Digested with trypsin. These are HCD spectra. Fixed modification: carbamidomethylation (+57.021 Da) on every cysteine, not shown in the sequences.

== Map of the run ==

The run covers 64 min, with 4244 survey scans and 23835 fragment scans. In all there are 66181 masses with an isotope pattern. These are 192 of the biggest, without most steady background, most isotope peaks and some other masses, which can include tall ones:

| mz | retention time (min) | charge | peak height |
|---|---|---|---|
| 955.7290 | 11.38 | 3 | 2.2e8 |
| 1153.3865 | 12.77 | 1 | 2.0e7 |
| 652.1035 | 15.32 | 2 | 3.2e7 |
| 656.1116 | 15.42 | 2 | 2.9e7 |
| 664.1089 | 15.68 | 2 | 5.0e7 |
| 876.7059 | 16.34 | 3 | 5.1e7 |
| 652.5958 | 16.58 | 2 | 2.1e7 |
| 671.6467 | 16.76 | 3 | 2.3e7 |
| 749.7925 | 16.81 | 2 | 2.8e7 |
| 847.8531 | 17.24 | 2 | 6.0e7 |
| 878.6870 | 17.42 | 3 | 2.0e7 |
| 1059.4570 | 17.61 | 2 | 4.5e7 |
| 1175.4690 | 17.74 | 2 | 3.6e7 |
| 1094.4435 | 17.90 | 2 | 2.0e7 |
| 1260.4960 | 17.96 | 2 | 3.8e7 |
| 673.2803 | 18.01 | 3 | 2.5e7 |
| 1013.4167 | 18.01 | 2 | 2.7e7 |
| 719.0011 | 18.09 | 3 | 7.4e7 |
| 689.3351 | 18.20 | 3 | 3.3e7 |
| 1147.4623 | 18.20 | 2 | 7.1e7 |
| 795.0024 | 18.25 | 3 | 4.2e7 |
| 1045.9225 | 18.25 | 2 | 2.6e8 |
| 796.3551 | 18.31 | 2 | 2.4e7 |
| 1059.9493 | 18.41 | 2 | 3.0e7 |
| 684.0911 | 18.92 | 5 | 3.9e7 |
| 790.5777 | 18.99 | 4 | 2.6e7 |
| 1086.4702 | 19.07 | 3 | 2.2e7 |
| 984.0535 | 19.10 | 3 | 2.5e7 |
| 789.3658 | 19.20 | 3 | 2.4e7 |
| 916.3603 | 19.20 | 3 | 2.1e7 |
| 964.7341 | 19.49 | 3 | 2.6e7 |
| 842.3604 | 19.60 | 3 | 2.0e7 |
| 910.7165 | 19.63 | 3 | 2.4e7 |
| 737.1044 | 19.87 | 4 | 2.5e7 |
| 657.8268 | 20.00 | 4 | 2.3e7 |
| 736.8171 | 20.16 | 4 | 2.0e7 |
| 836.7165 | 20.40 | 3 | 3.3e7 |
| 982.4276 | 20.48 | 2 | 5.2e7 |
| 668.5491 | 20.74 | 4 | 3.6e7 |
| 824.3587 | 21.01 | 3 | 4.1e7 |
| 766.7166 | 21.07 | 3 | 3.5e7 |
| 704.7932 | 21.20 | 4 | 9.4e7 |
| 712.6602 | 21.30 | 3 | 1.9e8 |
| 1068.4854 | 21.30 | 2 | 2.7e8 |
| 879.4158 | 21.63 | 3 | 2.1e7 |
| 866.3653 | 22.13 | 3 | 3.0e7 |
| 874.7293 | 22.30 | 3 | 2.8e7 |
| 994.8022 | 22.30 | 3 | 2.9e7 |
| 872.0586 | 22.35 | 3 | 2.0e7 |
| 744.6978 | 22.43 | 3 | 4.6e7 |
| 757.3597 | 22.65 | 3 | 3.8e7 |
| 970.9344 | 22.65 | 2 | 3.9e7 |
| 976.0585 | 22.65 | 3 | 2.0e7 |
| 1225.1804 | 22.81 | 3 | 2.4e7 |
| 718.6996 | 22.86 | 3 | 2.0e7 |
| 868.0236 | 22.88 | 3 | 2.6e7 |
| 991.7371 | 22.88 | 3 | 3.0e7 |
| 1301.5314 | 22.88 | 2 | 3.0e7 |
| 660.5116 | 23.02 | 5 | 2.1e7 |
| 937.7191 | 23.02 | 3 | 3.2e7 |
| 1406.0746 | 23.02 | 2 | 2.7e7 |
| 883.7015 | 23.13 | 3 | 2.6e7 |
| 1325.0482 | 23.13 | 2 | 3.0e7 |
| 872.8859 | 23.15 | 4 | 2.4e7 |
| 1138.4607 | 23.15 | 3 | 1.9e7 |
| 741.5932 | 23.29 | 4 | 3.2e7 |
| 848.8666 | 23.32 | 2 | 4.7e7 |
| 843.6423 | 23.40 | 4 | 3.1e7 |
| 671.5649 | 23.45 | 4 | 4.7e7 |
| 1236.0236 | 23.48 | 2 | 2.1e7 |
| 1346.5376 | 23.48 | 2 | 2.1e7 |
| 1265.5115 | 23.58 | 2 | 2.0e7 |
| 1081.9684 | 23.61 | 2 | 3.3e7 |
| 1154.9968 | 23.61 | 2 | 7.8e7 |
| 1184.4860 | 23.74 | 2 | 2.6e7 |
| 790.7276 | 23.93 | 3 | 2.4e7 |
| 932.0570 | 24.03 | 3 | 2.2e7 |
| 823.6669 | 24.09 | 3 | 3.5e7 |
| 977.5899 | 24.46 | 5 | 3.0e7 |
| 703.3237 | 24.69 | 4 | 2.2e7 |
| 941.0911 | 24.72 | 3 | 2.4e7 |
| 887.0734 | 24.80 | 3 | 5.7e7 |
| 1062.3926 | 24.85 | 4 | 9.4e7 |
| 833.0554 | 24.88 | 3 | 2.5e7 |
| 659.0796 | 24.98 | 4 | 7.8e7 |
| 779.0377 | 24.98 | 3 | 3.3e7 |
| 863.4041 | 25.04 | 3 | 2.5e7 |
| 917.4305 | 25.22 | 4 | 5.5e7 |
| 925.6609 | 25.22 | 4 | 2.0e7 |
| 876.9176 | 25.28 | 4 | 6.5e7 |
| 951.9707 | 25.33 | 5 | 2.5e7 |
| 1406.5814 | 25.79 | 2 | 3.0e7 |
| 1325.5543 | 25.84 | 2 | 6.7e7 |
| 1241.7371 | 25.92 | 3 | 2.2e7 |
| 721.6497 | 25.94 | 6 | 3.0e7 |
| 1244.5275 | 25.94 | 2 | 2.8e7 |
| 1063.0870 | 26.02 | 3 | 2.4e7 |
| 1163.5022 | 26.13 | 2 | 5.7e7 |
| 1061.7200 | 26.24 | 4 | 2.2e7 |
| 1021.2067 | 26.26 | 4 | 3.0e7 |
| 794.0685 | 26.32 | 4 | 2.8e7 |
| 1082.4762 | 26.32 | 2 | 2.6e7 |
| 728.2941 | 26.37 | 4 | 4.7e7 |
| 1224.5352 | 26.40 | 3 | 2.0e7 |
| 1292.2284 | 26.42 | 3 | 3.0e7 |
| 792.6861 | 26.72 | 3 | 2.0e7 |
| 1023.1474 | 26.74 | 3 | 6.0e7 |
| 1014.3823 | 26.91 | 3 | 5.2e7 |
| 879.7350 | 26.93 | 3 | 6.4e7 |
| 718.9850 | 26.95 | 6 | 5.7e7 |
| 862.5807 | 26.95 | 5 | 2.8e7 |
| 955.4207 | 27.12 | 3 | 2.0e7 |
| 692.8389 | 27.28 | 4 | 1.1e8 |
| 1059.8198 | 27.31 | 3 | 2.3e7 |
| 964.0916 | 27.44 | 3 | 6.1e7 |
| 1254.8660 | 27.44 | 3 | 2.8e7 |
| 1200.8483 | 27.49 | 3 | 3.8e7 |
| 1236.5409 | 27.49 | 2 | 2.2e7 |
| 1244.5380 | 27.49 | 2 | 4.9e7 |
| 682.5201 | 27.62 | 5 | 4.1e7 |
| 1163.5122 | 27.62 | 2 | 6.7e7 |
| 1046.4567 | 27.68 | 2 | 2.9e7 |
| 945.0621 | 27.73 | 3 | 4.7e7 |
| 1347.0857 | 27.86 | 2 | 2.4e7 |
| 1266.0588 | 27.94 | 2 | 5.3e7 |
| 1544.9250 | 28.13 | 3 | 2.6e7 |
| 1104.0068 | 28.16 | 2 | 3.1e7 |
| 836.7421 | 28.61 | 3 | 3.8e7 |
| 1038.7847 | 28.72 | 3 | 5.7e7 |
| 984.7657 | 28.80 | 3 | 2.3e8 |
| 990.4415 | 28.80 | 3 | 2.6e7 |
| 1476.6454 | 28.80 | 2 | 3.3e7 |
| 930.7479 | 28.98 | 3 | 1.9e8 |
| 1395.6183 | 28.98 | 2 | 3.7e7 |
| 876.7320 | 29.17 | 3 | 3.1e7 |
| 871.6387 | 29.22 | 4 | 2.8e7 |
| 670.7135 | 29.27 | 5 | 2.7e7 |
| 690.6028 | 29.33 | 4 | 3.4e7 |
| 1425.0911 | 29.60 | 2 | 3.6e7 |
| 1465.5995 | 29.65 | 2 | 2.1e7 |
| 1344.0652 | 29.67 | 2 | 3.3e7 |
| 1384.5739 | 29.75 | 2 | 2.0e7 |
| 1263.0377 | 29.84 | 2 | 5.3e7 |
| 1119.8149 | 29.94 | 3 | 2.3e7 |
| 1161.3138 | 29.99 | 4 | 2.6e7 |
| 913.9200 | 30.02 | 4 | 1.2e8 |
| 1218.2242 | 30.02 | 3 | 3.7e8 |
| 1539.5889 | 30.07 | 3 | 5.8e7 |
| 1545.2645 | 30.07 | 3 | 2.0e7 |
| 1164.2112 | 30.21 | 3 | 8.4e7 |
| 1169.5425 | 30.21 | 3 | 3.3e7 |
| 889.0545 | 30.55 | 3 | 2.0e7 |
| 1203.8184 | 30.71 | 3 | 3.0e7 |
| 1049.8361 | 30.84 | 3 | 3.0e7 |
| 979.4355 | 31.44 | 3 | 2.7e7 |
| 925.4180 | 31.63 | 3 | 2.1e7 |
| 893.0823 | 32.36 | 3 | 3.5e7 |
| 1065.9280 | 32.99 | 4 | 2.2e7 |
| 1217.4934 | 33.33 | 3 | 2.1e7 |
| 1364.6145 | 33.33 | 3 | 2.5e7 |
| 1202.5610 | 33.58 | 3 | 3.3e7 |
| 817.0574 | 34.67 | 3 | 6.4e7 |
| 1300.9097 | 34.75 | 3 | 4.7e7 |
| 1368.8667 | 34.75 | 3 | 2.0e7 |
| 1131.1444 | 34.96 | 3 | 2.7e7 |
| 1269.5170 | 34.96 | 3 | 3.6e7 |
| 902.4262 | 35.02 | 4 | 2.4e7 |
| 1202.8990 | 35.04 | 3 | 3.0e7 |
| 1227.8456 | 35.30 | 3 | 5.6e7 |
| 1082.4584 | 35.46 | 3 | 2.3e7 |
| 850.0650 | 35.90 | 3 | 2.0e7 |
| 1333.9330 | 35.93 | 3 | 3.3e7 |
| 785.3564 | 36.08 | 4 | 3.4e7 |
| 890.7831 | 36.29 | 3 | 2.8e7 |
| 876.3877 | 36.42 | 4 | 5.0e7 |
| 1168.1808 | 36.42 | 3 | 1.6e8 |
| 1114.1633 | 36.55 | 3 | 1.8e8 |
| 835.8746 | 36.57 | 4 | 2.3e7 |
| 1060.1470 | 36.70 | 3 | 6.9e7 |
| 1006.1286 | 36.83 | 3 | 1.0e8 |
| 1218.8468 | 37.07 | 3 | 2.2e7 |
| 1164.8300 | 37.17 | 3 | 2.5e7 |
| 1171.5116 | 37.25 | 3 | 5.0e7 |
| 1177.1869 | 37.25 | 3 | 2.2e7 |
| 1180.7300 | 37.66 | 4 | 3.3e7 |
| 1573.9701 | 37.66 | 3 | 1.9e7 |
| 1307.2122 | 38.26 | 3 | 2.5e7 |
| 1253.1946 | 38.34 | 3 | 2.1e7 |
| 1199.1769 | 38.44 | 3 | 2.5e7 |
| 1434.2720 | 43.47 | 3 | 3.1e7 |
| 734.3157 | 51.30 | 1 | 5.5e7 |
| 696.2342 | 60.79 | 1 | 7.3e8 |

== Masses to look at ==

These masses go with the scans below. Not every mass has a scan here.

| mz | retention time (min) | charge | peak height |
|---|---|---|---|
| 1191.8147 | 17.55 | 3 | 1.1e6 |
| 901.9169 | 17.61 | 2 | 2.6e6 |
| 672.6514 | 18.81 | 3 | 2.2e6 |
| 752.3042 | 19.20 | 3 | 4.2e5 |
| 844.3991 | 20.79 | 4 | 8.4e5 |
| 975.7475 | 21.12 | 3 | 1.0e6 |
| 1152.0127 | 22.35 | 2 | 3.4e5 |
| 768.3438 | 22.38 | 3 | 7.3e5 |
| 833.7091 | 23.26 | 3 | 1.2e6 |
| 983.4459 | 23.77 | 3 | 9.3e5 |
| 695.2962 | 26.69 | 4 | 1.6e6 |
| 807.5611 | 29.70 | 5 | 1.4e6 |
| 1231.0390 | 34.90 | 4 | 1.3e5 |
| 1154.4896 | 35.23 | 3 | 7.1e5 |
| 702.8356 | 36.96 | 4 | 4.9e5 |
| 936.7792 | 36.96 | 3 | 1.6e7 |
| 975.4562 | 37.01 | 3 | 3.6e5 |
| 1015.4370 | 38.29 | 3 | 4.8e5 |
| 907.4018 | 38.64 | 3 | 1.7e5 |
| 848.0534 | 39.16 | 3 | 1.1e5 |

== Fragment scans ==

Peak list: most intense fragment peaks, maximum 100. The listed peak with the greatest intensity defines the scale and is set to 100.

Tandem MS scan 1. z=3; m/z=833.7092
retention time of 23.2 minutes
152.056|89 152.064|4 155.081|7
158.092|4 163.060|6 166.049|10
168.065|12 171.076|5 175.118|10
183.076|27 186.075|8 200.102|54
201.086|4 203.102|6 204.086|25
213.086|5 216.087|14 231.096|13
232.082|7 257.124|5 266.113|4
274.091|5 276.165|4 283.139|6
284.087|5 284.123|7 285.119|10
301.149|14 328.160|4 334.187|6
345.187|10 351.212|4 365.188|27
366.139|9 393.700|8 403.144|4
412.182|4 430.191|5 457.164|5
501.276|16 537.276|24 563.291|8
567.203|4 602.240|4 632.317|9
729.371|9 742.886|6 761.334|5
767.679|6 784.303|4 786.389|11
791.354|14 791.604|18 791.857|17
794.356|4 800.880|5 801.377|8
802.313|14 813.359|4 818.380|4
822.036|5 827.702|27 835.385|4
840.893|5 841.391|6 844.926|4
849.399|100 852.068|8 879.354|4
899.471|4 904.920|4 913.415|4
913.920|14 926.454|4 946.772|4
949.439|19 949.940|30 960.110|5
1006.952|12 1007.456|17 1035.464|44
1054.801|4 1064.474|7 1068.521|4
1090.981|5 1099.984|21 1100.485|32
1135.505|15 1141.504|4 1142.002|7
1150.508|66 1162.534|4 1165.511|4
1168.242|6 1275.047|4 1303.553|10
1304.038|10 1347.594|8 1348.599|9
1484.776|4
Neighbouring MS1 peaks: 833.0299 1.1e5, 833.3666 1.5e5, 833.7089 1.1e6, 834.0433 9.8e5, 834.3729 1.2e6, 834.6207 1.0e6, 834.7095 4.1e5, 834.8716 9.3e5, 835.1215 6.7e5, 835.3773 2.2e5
Possible sequences:
1. AQTEGDAEPPRPDAGGPNSDFNTR | high
Assigned peaks:
- y1+, 175.12
- y2+, 276.17
- y4+, 537.28
- y9+, 1007.46
- y10+, 1064.47
- y11+, 1135.51
- y13+, 1347.59
- y15++, 800.88
- y16++, 849.40
- y17++, 913.92
- y18++, 949.44
- y19++, 1006.95
- y20++, 1035.46
- y21++, 1099.98
- y22++, 1150.51
- b2+, 200.10
- b3+, 301.15
- b4+, 430.19
- b6+, 602.24
- b8+, 802.31
- y1-NH3+, 158.09
- y16-NH3++, 840.89
- y17-H2O++, 904.92
- y21-H2O++, 1090.98
- y22-H2O++, 1141.50
- y22-NH3++, 1142.00
- b2-NH3+, 183.08
- b3-H2O+, 283.14
- b3-NH3+, 284.12
- b4-H2O+, 412.18
- b8-H2O+, 784.30
- precursor-H2O+++, 827.70
- int GP, 155.08
- int AE, 201.09
- int TE-CO, 203.10
- int PD, 213.09
- int TE, 231.10
- int PPR, 351.21
- int TEGD, 403.14
- int PPRPD, 563.29
- y15++ isotope, 801.38
- y16-NH3++ isotope, 841.39
- y18++ isotope, 949.94
- y21++ isotope, 1100.49
- y13+ isotope, 1348.60

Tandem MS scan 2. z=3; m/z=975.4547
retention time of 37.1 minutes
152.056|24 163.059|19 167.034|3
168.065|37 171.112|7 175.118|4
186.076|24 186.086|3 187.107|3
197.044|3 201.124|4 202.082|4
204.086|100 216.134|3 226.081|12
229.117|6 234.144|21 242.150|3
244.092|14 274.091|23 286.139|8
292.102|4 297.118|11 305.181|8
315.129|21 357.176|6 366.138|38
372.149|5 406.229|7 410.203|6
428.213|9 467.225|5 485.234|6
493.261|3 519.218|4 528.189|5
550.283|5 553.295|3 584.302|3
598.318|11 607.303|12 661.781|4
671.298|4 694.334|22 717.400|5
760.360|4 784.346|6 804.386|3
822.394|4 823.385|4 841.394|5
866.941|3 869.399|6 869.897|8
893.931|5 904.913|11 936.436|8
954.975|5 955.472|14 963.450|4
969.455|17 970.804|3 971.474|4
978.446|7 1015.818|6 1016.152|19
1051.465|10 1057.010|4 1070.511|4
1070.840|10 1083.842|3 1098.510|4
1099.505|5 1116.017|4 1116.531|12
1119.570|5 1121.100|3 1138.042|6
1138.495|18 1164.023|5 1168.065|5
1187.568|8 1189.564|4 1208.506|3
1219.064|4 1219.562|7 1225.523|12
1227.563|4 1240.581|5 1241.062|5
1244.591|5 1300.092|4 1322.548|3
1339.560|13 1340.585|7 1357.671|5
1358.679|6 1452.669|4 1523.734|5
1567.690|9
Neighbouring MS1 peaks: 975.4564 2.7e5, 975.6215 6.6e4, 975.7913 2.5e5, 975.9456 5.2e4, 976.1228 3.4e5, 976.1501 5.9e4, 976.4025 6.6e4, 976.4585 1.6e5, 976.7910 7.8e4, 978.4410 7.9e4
Possible sequences:
1. ENALGLDQQFAGLDLNSSDNQSGGSTASK | high
Assigned peaks:
- y2+, 234.14
- y3+, 305.18
- y4+, 406.23
- y5+, 493.26
- y6+, 550.28
- y7+, 607.30
- y8+, 694.33
- y9+, 822.39
- y10+, 936.44
- y11+, 1051.47
- y12+, 1138.50
- y13+, 1225.52
- y14+, 1339.56
- y16+, 1567.69
- y16++, 784.35
- y18++, 869.40
- y19++, 904.91
- y20++, 978.45
- y23++, 1164.02
- b2+, 244.09
- b3+, 315.13
- b4+, 428.21
- b5+, 485.23
- b6+, 598.32
- b8+, 841.39
- b9+, 969.46
- b10+, 1116.53
- b11+, 1187.57
- b12+, 1244.59
- b13+, 1357.67
- y2-H2O+, 216.13
- y9-H2O+, 804.39
- y13-NH3+, 1208.51
- y14-NH3+, 1322.55
- y14-NH3++, 661.78
- b2-H2O+, 226.08
- b3-H2O+, 297.12
- b4-H2O+, 410.20
- b5-H2O+, 467.23
- b8-H2O+, 823.39
- b10-H2O+, 1098.51
- b10-NH3+, 1099.51
- b12-NH3+, 1227.56
- int LG, 171.11
- int NA, 186.09
- int LD-CO, 201.12
- int NS, 202.08
- int LD, 229.12
- int ALG, 242.15
- int GLD, 286.14
- int LDQ, 357.18
- int DQQ, 372.15
- int DQQF, 519.22
- y18++ isotope, 869.90
- b13+ isotope, 1358.68

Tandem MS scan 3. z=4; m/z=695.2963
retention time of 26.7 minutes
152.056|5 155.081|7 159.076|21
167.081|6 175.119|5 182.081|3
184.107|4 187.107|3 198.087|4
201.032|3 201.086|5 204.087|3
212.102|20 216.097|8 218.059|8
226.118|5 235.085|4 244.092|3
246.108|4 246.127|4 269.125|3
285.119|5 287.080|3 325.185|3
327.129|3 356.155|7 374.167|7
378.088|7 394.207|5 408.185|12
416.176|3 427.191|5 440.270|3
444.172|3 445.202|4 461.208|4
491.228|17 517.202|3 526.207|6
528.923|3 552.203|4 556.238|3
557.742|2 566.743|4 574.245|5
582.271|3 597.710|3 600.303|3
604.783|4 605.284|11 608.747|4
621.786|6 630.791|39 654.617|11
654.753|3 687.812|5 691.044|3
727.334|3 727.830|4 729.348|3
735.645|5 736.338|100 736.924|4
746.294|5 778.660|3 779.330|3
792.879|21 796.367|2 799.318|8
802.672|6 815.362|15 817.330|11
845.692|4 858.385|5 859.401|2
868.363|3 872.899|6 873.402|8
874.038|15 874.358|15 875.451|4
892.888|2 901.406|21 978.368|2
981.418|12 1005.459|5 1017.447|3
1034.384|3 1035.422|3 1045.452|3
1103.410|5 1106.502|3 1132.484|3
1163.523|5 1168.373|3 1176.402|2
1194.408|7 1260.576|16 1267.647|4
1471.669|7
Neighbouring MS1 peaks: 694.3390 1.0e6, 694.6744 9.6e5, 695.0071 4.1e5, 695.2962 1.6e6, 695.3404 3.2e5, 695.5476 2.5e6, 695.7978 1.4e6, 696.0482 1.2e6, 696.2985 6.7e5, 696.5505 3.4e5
Possible sequences:
1. SASGAAEDGACGCLPNPGTFEECHRK | high
Assigned peaks:
- y3+, 440.27
- y4+, 600.30
- y5+, 729.35
- y6+, 858.39
- y7+, 1005.46
- y8+, 1106.50
- y9+, 1163.52
- y9++, 582.27
- y10+, 1260.58
- y10++, 630.79
- y11++, 687.81
- y12+, 1471.67
- y12++, 736.34
- y12+++, 491.23
- y13++, 792.88
- y13+++, 528.92
- y14++, 872.90
- y15++, 901.41
- y16++, 981.42
- y16+++, 654.62
- y18++, 1045.45
- y19+++, 735.65
- y20+++, 778.66
- y24+++, 874.04
- b2+, 159.08
- b3+, 246.11
- b5+, 374.17
- b6+, 445.20
- b7+, 574.25
- b9+, 746.29
- b10+, 817.33
- b12+, 1034.38
- b13+, 1194.41
- y10-H2O++, 621.79
- y12-H2O++, 727.33
- y12-NH3++, 727.83
- y15-NH3++, 892.89
- b4-H2O+, 285.12
- b5-H2O+, 356.16
- b6-H2O+, 427.19
- b7-H2O+, 556.24
- b10-H2O+, 799.32
- b13-H2O+, 1176.40
- precursor-NH3++++, 691.04
- int PG, 155.08
- int PN-CO, 184.11
- int ASG-H2O, 198.09
- int AE, 201.09
- int PN, 212.10
- int ASG, 216.10
- int CG, 218.06
- int DGA, 244.09
- int NPG, 269.13
- int LPN, 325.19
- int CGC, 378.09
- y14++ isotope, 873.40

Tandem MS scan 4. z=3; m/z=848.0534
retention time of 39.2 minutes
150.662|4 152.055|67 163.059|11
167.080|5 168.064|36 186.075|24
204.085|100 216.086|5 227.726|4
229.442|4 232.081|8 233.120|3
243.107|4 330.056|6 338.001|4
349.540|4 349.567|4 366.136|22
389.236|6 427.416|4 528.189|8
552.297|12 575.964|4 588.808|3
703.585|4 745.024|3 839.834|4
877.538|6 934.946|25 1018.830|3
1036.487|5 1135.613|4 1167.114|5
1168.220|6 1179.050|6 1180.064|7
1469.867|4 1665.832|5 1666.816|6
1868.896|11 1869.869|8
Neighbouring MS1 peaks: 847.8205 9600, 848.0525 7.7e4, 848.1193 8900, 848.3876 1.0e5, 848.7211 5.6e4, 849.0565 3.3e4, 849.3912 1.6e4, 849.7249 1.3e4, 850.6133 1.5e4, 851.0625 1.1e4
Possible sequences:
1. DNATEEEILVYLEK plus an N-glycan near 876 Da; its composition is open | fairly high
Assigned peaks:
- y3+, 389.24
- y4+, 552.30
- y7+, 877.54
- y9+, 1135.61
- oxonium HexNAc-2H2O, 168.06
- oxonium HexNAc-H2O, 186.08
- oxonium HexNAc, 204.09
- oxonium HexHexNAc, 366.14
- oxonium Hex2HexNAc, 528.19
- Y1++, 934.95
- Y2++, 1036.49
- Y0+, 1665.83
- Y1+, 1868.90

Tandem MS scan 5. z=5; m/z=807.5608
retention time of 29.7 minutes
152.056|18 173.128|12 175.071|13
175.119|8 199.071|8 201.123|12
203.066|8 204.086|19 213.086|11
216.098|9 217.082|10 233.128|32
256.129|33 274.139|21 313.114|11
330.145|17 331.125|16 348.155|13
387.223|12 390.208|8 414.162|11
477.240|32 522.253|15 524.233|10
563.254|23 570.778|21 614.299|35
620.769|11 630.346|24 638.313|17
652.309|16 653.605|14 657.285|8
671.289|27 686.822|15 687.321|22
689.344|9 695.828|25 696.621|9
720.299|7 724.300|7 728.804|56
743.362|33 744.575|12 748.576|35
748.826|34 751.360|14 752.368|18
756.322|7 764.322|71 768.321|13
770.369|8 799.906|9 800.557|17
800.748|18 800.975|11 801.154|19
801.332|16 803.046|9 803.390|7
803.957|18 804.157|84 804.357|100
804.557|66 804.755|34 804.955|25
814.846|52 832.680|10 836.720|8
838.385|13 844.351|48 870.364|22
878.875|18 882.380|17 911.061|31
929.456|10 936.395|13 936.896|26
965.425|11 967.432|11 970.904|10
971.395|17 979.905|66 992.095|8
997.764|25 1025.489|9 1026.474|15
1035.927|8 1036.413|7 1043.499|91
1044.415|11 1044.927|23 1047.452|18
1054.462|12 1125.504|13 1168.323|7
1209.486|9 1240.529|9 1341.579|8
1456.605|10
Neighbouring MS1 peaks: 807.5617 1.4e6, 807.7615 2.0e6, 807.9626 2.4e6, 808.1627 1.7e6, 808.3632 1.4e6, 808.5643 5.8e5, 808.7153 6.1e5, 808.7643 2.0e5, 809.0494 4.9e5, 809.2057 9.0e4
Possible sequences:
1. SSVLKDPDSNPYSLLDNTESDQTADTDASESHHSTNR | high
Assigned peaks:
- y1+, 175.12
- y3+, 390.21
- y4+, 477.24
- y5+, 614.30
- y6+, 751.36
- y7+, 838.39
- y8+, 967.43
- y9+, 1054.46
- y10+, 1125.50
- y10++, 563.25
- y11+, 1240.53
- y11++, 620.77
- y12+, 1341.58
- y12++, 671.29
- y13+, 1456.61
- y13++, 728.80
- y14++, 764.32
- y15++, 814.85
- y16++, 878.88
- y17++, 936.40
- y18++, 979.91
- y18+++, 653.61
- y19++, 1044.42
- y19+++, 696.62
- y21+++, 768.32
- y22++, 1209.49
- y23+++, 844.35
- y25+++, 911.06
- y27+++, 997.76
- b2+, 175.07
- b3+, 274.14
- b4+, 387.22
- b6+, 630.35
- b9+, 929.46
- b10+, 1043.50
- b10++, 522.25
- b11++, 570.78
- b12++, 652.31
- b13++, 695.83
- b14++, 752.37
- y13-NH3++, 720.30
- y16-NH3++, 870.36
- y18-H2O++, 970.90
- y18-NH3++, 971.40
- b3-H2O+, 256.13
- b10-H2O+, 1025.49
- b10-NH3+, 1026.47
- b13-H2O++, 686.82
- b13-NH3++, 687.32
- b14-H2O++, 743.36
- b15-H2O++, 799.91
- precursor-H2O^5, 803.96
- precursor-NH3^5, 804.16
- int SL-CO, 173.13
- int ES-H2O, 199.07
- int SL, 201.12
- int DS, 203.07
- int DP, 213.09
- int NT, 216.10
- int ES, 217.08
- int DNT-H2O, 313.11
- int PYS-H2O, 330.15
- int DNT, 331.13
- int PYS, 348.16
- int PDSN, 414.16
- precursor-NH3^5 isotope, 804.36
- precursor-NH3^5 2nd isotope, 804.56
- precursor-NH3^5 3rd isotope, 804.76
- y17++ isotope, 936.90

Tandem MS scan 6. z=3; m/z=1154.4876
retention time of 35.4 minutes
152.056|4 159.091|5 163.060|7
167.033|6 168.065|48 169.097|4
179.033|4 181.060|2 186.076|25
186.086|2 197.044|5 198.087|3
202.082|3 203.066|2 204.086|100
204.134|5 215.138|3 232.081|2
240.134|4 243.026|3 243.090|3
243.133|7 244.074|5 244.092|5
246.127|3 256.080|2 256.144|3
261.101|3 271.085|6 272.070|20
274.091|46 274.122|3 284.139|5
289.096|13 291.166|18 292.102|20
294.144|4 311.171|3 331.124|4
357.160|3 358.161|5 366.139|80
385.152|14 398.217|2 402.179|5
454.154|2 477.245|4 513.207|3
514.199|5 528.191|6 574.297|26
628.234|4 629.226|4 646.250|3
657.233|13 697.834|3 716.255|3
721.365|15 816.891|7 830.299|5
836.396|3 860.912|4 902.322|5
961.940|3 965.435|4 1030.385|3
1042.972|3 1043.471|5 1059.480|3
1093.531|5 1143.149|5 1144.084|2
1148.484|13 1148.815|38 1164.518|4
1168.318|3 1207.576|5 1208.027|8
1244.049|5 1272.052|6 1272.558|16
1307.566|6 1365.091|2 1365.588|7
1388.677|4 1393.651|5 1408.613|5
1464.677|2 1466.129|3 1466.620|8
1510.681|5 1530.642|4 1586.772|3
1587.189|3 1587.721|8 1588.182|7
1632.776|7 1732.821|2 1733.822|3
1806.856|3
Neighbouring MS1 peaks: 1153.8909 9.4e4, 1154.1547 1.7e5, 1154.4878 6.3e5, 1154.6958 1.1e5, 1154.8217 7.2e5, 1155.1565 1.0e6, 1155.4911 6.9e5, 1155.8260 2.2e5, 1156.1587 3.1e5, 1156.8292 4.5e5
Possible sequences:
1. QCLEDSDAGASNEYDSSPAAWNKEDFPWSGK | high
Assigned peaks:
- y2+, 204.13
- y3+, 291.17
- y4+, 477.25
- y5+, 574.30
- y6+, 721.37
- y7+, 836.40
- y8+, 965.44
- y9+, 1093.53
- y10+, 1207.58
- y11+, 1393.65
- y12+, 1464.68
- y14+, 1632.78
- y14++, 816.89
- y16+, 1806.86
- y18++, 1042.97
- y20++, 1164.52
- y21++, 1208.03
- y23++, 1272.05
- y24++, 1307.57
- y25++, 1365.09
- y26++, 1408.61
- y27++, 1466.13
- y28++, 1530.64
- y29++, 1587.19
- b2+, 289.10
- b3+, 402.18
- b5+, 646.25
- b2-H2O+, 271.09
- b2-NH3+, 272.07
- b3-NH3+, 385.15
- b4-H2O+, 513.21
- b4-NH3+, 514.20
- b5-H2O+, 628.23
- b5-NH3+, 629.23
- b6-NH3+, 716.26
- b7-H2O+, 830.30
- b8-NH3+, 902.32
- b10-NH3+, 1030.39
- a2+, 261.10
- precursor-H2O+++, 1148.48
- precursor-NH3+++, 1148.82
- int PAA, 240.13
- int DAG, 244.09
- int SNE, 331.12
- int LED, 358.16
- Imm-W, 159.09
- y18++ isotope, 1043.47
- y23++ isotope, 1272.56
- y25++ isotope, 1365.59
- y27++ isotope, 1466.62

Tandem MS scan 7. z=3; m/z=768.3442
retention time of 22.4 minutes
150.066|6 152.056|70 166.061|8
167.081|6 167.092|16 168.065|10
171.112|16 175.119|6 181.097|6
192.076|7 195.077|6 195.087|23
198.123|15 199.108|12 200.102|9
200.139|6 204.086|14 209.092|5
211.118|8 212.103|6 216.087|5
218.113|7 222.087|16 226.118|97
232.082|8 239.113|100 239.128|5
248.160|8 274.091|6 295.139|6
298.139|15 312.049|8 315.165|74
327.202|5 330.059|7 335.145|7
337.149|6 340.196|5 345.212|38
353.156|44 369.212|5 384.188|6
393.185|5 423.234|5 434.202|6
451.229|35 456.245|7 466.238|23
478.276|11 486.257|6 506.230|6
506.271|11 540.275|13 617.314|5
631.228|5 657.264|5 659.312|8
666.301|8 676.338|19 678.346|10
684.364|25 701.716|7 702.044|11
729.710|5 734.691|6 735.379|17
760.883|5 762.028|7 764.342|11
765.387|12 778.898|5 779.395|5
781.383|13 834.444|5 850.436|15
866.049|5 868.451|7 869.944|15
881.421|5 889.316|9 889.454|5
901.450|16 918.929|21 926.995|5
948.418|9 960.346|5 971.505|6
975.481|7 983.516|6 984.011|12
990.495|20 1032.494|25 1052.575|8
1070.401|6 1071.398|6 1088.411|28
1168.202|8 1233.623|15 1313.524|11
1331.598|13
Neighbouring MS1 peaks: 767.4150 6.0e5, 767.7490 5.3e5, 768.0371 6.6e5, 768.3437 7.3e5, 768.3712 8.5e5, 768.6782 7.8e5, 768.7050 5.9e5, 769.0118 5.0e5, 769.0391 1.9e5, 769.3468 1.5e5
Possible sequences:
1. DGGGENTEEAQPQPQPQPQPQA | fairly high
Assigned peaks:
- y2+, 218.11
- y3+, 315.17
- y5+, 540.28
- y7+, 765.39
- y9+, 990.50
- b7+, 631.23
- b9+, 889.32
- b10+, 960.35
- b11+, 1088.41
- b13+, 1313.52
- y2-H2O+, 200.10
- y3-NH3+, 298.14
- b11-H2O+, 1070.40
- b11-H2O+ isotope, 1071.40

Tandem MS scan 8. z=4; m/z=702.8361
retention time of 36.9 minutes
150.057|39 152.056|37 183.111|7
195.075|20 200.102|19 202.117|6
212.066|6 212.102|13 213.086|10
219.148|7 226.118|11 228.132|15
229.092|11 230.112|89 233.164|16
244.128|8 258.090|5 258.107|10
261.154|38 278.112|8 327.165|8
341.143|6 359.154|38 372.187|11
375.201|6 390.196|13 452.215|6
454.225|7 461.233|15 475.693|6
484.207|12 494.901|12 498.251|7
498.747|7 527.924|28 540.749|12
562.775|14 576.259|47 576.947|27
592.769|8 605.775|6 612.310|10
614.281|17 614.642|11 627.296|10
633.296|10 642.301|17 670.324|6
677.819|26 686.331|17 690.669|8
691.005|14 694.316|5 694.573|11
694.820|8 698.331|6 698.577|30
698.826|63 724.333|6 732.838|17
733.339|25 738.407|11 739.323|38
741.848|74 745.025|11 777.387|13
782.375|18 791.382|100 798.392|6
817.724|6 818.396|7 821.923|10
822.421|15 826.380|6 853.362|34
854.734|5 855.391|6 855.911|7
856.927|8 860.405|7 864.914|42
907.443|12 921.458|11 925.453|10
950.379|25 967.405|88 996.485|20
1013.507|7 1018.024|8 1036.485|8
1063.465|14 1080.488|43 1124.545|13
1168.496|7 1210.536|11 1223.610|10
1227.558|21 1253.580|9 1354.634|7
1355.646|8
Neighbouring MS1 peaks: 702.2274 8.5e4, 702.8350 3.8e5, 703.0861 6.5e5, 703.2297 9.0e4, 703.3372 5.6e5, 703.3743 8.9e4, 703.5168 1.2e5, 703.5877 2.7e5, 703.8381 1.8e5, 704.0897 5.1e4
Possible sequences:
1. TQEPTQQHFSVAQVFLNNYDAENK | high
Assigned peaks:
- y2+, 261.15
- y3+, 390.20
- y4+, 461.23
- y5+, 576.26
- y6+, 739.32
- y7+, 853.36
- y8+, 967.41
- y8++, 484.21
- y9+, 1080.49
- y9++, 540.75
- y10+, 1227.56
- y10++, 614.28
- y22+++, 860.41
- b2+, 230.11
- b3+, 359.15
- b10++, 592.77
- b11++, 642.30
- b12+, 1354.63
- b12++, 677.82
- b13++, 741.85
- b14++, 791.38
- b15++, 864.91
- b16++, 921.46
- y2-NH3+, 244.13
- y3-H2O+, 372.19
- y8-NH3+, 950.38
- y8-NH3++, 475.69
- y9-NH3+, 1063.47
- y10-NH3+, 1210.54
- y10-NH3++, 605.78
- b2-H2O+, 212.10
- b2-NH3+, 213.09
- b3-H2O+, 341.14
- b11-H2O++, 633.30
- b13-H2O++, 732.84
- b13-NH3++, 733.34
- b14-H2O++, 782.38
- b15-H2O++, 855.91
- a2+, 202.12
- precursor-H2O++++, 698.33
- precursor-NH3++++, 698.58
- int AQ, 200.10
- int QV, 228.13
- int NN, 229.09
- int QE, 258.11
- int NY, 278.11
- int PTQ, 327.17
- int QVF, 375.20
- precursor-NH3++++ isotope, 698.83
- b12+ isotope, 1355.65

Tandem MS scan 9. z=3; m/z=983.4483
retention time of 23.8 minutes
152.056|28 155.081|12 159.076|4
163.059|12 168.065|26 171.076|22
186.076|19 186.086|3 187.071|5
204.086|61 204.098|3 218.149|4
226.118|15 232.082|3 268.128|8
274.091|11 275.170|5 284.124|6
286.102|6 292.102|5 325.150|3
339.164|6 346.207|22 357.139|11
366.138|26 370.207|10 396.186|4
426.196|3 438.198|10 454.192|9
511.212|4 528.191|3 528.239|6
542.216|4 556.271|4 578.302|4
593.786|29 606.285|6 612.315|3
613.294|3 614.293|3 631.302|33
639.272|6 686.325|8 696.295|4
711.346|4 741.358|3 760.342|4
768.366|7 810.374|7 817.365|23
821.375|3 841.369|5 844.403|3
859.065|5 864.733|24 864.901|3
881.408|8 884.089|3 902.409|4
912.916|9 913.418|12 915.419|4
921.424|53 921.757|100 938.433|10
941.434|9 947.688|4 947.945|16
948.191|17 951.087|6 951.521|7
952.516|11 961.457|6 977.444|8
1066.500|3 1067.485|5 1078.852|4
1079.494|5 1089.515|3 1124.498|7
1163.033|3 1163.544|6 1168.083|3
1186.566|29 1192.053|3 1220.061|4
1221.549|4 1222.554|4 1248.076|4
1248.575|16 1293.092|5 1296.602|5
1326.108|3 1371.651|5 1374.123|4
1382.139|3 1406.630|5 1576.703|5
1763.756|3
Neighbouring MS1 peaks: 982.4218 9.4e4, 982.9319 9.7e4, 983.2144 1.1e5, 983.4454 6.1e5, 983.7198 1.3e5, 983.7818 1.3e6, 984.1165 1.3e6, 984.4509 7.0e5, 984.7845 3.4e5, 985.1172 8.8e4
Possible sequences:
1. GEP[+15.9949]GPP[+15.9949]GPAGFAGPP[+15.9949]GADGQP[+15.9949]GAKGEP[+15.9949]GDAGAK | very low
Assigned peaks:
- y2+, 218.15
- y3+, 275.17
- y4+, 346.21
- y7+, 631.30
- y8+, 760.34
- y9+, 817.37
- y13+, 1186.57
- y13++, 593.79
- y15+, 1371.65
- y15++, 686.33
- y20++, 912.92
- y21++, 941.43
- y26++, 1163.03
- y28++, 1248.08
- y29++, 1296.60
- y31+++, 921.42
- b2+, 187.07
- b4+, 357.14
- b5+, 454.19
- b12+, 1067.49
- b13+, 1124.50
- b14+, 1221.55
- y7-H2O+, 613.29
- a2+, 159.08
- a5+, 426.20
- precursor-H2O+++, 977.44
- int GPA, 226.12
- int P[+15.9949]GP, 268.13
- int P[+15.9949]GD, 286.10
- int GPP[+15.9949]G, 325.15
- int P[+15.9949]GPA, 339.16
- int P[+15.9949]GAK, 370.21
- int P[+15.9949]GPAG, 396.19
- int P[+15.9949]GPP[+15.9949]G, 438.20
- int PP[+15.9949]GADG, 511.21
- int P[+15.9949]GADGQ, 542.22
- int P[+15.9949]GAKGE, 556.27
- y20++ isotope, 913.42
- y31+++ isotope, 921.76
- y26++ isotope, 1163.54
- b14+ isotope, 1222.55

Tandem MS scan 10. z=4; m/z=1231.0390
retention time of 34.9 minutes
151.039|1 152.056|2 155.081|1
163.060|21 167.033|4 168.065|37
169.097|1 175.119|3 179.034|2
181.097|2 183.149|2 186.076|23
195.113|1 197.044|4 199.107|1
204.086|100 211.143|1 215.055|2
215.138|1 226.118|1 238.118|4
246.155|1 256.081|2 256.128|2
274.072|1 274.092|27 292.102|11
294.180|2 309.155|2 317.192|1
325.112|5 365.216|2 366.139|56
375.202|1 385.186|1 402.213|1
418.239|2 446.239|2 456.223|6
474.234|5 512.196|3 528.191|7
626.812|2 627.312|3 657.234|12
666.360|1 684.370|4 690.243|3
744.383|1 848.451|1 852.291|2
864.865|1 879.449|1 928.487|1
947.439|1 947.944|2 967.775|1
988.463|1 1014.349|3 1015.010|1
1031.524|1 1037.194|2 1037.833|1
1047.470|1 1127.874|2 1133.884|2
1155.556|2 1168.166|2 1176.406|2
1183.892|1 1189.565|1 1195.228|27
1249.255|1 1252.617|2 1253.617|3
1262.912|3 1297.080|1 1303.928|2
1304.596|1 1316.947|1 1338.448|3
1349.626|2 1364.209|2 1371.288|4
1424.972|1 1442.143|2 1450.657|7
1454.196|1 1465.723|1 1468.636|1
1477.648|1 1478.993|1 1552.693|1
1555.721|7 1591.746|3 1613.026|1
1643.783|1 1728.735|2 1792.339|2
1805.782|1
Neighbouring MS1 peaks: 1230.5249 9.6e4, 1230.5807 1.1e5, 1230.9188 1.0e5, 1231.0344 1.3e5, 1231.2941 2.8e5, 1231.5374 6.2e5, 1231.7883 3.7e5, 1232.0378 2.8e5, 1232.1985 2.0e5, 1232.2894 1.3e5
Possible sequences:
1. GPTFAPLPPVAPLHCAQTPYGCCQDNITAAR plus an N-glycan near 1541 Da; its composition is open | fairly high
Assigned peaks:
- y1+, 175.12
- y2+, 246.16
- y3+, 317.19
- y4+, 418.24
- y26++, 1454.20
- b2+, 155.08
- b3+, 256.13
- b5+, 474.23
- b7+, 684.37
- b18++, 928.49
- b3-H2O+, 238.12
- b4-H2O+, 385.19
- b5-H2O+, 456.22
- b7-H2O+, 666.36
- a5+, 446.24
- oxonium HexNAc-2H2O, 168.07
- oxonium HexNAc-H2O, 186.08
- oxonium HexNAc, 204.09
- oxonium HexHexNAc, 366.14
- oxonium Hex2HexNAc, 528.19
- Y2++++, 947.44
- Y1+++, 1195.23
- Y2+++, 1262.91
- Y3+++, 1316.95
- Y5+++, 1424.97
- Y1++, 1792.34
- int AP, 169.10
- int PT-H2O, 181.10
- int PL-CO, 183.15
- int PP, 195.11
- int PT, 199.11
- int PL, 211.14
- int IT, 215.14
- int PPV, 294.18
- int PPVA, 365.22

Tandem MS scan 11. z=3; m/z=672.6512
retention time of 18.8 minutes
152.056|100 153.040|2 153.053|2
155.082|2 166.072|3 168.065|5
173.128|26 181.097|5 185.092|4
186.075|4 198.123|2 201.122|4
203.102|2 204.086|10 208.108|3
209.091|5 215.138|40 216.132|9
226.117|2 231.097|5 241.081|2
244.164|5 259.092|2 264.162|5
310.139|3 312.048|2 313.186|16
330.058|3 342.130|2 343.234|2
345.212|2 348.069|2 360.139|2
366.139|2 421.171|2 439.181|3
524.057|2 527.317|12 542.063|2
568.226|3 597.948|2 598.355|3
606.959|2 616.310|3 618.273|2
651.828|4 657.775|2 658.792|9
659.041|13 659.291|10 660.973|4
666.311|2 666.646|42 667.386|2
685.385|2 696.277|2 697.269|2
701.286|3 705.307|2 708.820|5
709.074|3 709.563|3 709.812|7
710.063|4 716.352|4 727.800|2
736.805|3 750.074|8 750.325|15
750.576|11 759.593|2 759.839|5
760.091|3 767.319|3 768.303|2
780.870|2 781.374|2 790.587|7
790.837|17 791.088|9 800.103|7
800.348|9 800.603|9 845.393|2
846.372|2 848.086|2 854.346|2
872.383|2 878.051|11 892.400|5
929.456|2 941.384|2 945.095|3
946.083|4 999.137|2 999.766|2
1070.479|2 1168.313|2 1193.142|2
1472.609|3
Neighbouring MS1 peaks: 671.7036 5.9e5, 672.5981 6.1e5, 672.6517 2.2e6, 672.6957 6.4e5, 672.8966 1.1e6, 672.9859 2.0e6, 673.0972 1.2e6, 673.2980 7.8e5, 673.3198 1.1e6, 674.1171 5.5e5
Possible sequences:
1. QPTEEEASSKEDSAPSKPV | high
Assigned peaks:
- y2+, 215.14
- y3+, 343.23
- y5+, 527.32
- y5++, 264.16
- y6+, 598.36
- y7+, 685.39
- y9+, 929.46
- y12++, 616.31
- y13++, 651.83
- y14++, 716.35
- y15++, 780.87
- y16++, 845.39
- b2+, 226.12
- b2-H2O+, 208.11
- b2-NH3+, 209.09
- b3-NH3+, 310.14
- b4-NH3+, 439.18
- b5-NH3+, 568.23
- b6-H2O+, 696.28
- b6-NH3+, 697.27
- b7-H2O+, 767.32
- b7-NH3+, 768.30
- b8-H2O+, 854.35
- b9-H2O+, 941.38
- b13-NH3++, 701.29
- b14-NH3+, 1472.61
- b14-NH3++, 736.81
- b17-H2O++, 892.40
- a2+, 198.12
- precursor-H2O+++, 666.65
- int PSK, 313.19
- int TEE-H2O, 342.13
- int TEE, 360.14
- y15++ isotope, 781.37

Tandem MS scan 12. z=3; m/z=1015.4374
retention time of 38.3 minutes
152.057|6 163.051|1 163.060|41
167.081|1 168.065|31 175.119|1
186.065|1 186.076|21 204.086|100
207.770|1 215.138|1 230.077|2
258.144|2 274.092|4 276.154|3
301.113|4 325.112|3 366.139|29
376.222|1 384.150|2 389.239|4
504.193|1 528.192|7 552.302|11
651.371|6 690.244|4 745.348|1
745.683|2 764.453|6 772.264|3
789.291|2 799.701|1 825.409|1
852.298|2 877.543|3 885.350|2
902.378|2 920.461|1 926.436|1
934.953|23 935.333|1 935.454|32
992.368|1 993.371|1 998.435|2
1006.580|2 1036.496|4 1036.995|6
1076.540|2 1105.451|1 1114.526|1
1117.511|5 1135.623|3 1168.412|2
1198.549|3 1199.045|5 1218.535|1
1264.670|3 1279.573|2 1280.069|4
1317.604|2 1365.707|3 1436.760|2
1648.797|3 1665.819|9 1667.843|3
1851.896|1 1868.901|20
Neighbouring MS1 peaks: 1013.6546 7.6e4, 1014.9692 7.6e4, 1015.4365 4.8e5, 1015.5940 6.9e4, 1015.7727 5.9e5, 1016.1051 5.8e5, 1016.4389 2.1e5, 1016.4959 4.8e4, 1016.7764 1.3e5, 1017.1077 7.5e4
Possible sequences:
1. DN[+1378.4757]ATEEEILVYLEK | fairly high
Assigned peaks:
- y2+, 276.15
- y3+, 389.24
- y4+, 552.30
- y5+, 651.37
- y6+, 764.45
- y7+, 877.54
- y8+, 1006.58
- y9+, 1135.62
- y10+, 1264.67
- y11+, 1365.71
- y12+, 1436.76
- b2+, 230.08
- b3+, 301.11
- b7+, 789.29
- b8+, 902.38
- b10+, 1114.53
- y2-H2O+, 258.14
- b4-H2O+, 384.15
- b7-NH3+, 772.26
- b8-NH3+, 885.35
- b9-NH3+, 998.44
- oxonium HexNAc-2H2O, 168.07
- oxonium HexNAc-H2O, 186.08
- oxonium HexNAc, 204.09
- oxonium HexHexNAc, 366.14
- oxonium Hex2HexNAc, 528.19
- Y3+++, 745.35
- Y1++, 934.95
- Y2++, 1036.50
- Y3++, 1117.51
- Y4++, 1198.55
- Y5++, 1279.57
- Y0+, 1665.82
- Y1+, 1868.90
- int LVY, 376.22
- Y3+++ isotope, 745.68
- Y1++ isotope, 935.45
- Y2++ isotope, 1037.00
- Y4++ isotope, 1199.05
- Y5++ isotope, 1280.07

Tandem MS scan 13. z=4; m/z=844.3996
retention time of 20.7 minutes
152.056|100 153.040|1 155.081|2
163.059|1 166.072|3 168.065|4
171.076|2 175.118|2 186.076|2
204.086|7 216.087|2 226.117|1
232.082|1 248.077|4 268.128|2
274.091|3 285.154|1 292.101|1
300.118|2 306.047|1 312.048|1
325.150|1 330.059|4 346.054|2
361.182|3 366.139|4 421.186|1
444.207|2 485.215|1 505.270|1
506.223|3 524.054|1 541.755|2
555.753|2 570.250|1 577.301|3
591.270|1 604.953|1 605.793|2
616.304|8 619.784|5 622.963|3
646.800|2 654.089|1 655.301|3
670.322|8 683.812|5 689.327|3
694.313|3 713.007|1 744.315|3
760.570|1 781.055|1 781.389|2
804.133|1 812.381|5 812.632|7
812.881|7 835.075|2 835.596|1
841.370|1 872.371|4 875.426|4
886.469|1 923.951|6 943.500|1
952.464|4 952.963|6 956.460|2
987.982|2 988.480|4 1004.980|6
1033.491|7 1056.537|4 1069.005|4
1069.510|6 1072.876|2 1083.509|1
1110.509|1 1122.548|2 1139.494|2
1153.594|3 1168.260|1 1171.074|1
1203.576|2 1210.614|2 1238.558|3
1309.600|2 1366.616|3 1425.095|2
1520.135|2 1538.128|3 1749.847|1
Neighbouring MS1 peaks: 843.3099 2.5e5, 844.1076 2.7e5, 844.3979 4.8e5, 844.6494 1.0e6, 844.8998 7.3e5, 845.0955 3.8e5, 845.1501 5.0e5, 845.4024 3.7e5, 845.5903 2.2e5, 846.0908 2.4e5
Possible sequences: unassigned

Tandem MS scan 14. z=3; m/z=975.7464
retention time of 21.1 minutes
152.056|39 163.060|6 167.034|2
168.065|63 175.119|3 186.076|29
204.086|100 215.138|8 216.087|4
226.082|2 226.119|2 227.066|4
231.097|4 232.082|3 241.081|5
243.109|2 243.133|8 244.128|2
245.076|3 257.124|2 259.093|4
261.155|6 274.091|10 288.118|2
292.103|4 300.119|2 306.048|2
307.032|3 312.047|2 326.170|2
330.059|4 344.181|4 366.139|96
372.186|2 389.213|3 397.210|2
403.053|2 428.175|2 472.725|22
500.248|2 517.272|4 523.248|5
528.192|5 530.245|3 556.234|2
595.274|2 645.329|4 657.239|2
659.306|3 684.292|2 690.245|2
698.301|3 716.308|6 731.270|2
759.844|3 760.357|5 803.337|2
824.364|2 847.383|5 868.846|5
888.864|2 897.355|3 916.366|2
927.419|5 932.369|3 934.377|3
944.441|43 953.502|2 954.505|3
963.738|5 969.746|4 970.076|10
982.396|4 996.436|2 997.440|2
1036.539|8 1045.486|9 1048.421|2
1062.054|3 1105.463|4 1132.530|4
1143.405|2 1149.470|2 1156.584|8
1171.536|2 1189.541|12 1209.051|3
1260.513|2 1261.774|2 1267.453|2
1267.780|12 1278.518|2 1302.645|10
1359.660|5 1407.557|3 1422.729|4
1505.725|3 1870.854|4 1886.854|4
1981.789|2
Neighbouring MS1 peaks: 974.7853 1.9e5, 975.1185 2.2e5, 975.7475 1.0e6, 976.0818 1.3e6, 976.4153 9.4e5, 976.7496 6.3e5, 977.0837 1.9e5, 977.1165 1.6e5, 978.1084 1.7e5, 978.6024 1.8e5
Possible sequences:
1. LETADGESMNTEESNQGSTPSDQQQNK | high
Assigned peaks:
- y2+, 261.16
- y3+, 389.21
- y4+, 517.27
- y5+, 645.33
- y6+, 760.36
- y7+, 847.38
- y8+, 944.44
- y8++, 472.73
- y9+, 1045.49
- y9++, 523.25
- y10+, 1132.53
- y11+, 1189.54
- y11++, 595.27
- y12++, 659.31
- y14++, 759.84
- y15++, 824.36
- y18++, 996.44
- y20++, 1105.46
- b2+, 243.13
- b3+, 344.18
- b5+, 530.25
- b7+, 716.31
- b8+, 803.34
- b9+, 934.38
- b10+, 1048.42
- b11+, 1149.47
- b12+, 1278.52
- b13+, 1407.56
- b19+, 1981.79
- y2-NH3+, 244.13
- y3-NH3+, 372.19
- y4-NH3+, 500.25
- y8-NH3+, 927.42
- y11-H2O+, 1171.54
- b3-H2O+, 326.17
- b4-H2O+, 397.21
- b7-H2O+, 698.30
- b9-H2O+, 916.37
- b12-H2O+, 1260.51
- a2+, 215.14
- precursor-H2O+++, 969.75
- precursor-NH3+++, 970.08
- int TAD, 288.12
- int PSD, 300.12
- int PSDQ, 428.18
- int PSDQQ, 556.23
- int PSDQQQ, 684.29

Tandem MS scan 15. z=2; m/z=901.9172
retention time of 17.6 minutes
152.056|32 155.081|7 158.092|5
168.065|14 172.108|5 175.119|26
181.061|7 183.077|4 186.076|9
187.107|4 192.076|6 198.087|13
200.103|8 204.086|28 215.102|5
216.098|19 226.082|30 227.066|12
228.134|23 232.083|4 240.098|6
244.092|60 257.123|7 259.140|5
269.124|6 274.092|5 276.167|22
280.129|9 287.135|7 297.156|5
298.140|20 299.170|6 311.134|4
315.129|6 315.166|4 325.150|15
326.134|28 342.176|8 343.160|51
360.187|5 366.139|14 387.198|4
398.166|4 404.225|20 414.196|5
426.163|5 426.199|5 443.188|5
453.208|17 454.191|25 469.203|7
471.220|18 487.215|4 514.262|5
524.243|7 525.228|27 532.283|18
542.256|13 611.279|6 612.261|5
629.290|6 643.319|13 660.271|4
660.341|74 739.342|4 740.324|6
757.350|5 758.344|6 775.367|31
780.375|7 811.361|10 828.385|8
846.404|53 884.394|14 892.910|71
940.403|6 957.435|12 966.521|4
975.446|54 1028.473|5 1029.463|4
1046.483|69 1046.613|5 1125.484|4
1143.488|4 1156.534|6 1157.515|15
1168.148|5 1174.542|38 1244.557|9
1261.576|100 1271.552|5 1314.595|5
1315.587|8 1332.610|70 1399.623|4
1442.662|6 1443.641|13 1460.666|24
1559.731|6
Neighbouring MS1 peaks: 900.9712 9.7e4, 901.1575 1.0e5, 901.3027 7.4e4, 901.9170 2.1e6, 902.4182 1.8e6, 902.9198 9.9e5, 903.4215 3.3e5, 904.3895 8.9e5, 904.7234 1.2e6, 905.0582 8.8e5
Possible sequences:
1. QDVQASQAEADQQQTR | high
Assigned peaks:
- y1+, 175.12
- y2+, 276.17
- y3+, 404.23
- y4+, 532.28
- y5+, 660.34
- y6+, 775.37
- y7+, 846.40
- y8+, 975.45
- y9+, 1046.48
- y10+, 1174.54
- y11+, 1261.58
- y12+, 1332.61
- y13+, 1460.67
- y14+, 1559.73
- y14++, 780.38
- b2+, 244.09
- b3+, 343.16
- b4+, 471.22
- b5+, 542.26
- b6+, 629.29
- b7+, 757.35
- b8+, 828.39
- b9+, 957.44
- b10+, 1028.47
- b11+, 1143.49
- b12+, 1271.55
- y1-NH3+, 158.09
- y2-NH3+, 259.14
- y3-NH3+, 387.20
- y5-NH3+, 643.32
- y6-NH3+, 758.34
- y9-NH3+, 1029.46
- y10-H2O+, 1156.53
- y10-NH3+, 1157.52
- y11-NH3+, 1244.56
- y12-H2O+, 1314.60
- y12-NH3+, 1315.59
- y13-H2O+, 1442.66
- y13-NH3+, 1443.64
- b2-H2O+, 226.08
- b2-NH3+, 227.07
- b3-H2O+, 325.15
- b3-NH3+, 326.13
- b4-H2O+, 453.21
- b4-NH3+, 454.19
- b5-H2O+, 524.24
- b5-NH3+, 525.23
- b6-H2O+, 611.28
- b6-NH3+, 612.26
- b7-H2O+, 739.34
- b7-NH3+, 740.32
- b8-NH3+, 811.36
- b9-NH3+, 940.40
- b11-H2O+, 1125.48
- a2+, 216.10
- a3+, 315.17
- a5+, 514.26
- precursor-H2O++, 892.91
- int QA-CO, 172.11
- int DV-CO, 187.11
- int QA, 200.10
- int DV, 215.10
- int VQ, 228.13
- int QQ, 257.12
- int QAS-H2O, 269.12
- int QAS, 287.14
- int VQA, 299.17
- int ADQ, 315.13
- int DVQA, 414.20
- int ADQQ, 443.19

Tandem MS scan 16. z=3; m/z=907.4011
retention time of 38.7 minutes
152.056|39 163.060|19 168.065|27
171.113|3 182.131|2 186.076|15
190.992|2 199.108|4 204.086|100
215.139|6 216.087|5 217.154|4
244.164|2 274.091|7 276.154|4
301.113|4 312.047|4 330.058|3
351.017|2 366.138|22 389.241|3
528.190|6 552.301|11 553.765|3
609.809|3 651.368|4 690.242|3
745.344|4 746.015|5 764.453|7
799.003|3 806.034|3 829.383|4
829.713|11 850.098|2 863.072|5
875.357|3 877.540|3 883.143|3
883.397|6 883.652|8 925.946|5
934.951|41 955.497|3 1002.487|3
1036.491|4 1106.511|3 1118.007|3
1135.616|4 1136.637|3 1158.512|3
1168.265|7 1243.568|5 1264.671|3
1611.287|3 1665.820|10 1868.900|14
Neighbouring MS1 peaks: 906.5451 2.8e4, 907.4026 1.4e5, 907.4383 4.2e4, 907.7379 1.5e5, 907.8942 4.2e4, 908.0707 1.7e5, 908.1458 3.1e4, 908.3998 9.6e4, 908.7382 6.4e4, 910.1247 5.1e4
Possible sequences:
1. DN[+1054.3700]ATEEEILVYLEK | fairly high
Assigned peaks:
- y2+, 276.15
- y3+, 389.24
- y4+, 552.30
- y5+, 651.37
- y6+, 764.45
- y7+, 877.54
- y9+, 1135.62
- y10+, 1264.67
- b3+, 301.11
- oxonium HexNAc-2H2O, 168.07
- oxonium HexNAc-H2O, 186.08
- oxonium HexNAc, 204.09
- oxonium HexHexNAc, 366.14
- oxonium Hex2HexNAc, 528.19
- Y3+++, 745.34
- Y1++, 934.95
- Y2++, 1036.49
- Y0+, 1665.82
- Y1+, 1868.90

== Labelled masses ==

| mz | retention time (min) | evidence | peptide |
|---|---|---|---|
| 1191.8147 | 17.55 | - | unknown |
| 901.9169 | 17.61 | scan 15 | QDVQASQAEADQQQTR |
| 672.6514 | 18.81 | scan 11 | QPTEEEASSKEDSAPSKPV |
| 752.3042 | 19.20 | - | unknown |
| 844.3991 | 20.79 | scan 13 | unknown |
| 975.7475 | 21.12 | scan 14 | LETADGESMNTEESNQGSTPSDQQQNK |
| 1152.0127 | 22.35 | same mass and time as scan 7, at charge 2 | DGGGENTEEAQPQPQPQPQPQA |
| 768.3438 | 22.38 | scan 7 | DGGGENTEEAQPQPQPQPQPQA |
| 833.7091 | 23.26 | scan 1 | AQTEGDAEPPRPDAGGPNSDFNTR |
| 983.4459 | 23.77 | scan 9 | GEP[+15.9949]GPP[+15.9949]GPAGFAGPP[+15.9949]GADGQP[+15.9949]GAKGEP[+15.9949]GDAGAK (only a guess) |
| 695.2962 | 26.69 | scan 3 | SASGAAEDGACGCLPNPGTFEECHRK |
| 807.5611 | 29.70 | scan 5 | SSVLKDPDSNPYSLLDNTESDQTADTDASESHHSTNR |
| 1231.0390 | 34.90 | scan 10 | GPTFAPLPPVAPLHCAQTPYGCCQDNITAAR carrying about 1541 Da of N-glycan of unsettled composition |
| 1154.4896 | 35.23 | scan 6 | QCLEDSDAGASNEYDSSPAAWNKEDFPWSGK |
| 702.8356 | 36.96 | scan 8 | TQEPTQQHFSVAQVFLNNYDAENK |
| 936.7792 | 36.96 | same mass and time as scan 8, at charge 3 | TQEPTQQHFSVAQVFLNNYDAENK |
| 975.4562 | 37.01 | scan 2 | ENALGLDQQFAGLDLNSSDNQSGGSTASK |
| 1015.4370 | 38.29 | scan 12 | DN[+1378.4757]ATEEEILVYLEK |
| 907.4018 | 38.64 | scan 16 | DN[+1054.3700]ATEEEILVYLEK |
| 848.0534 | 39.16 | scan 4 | DNATEEEILVYLEK, glycosylated (about 876 Da of glycan, composition uncertain) |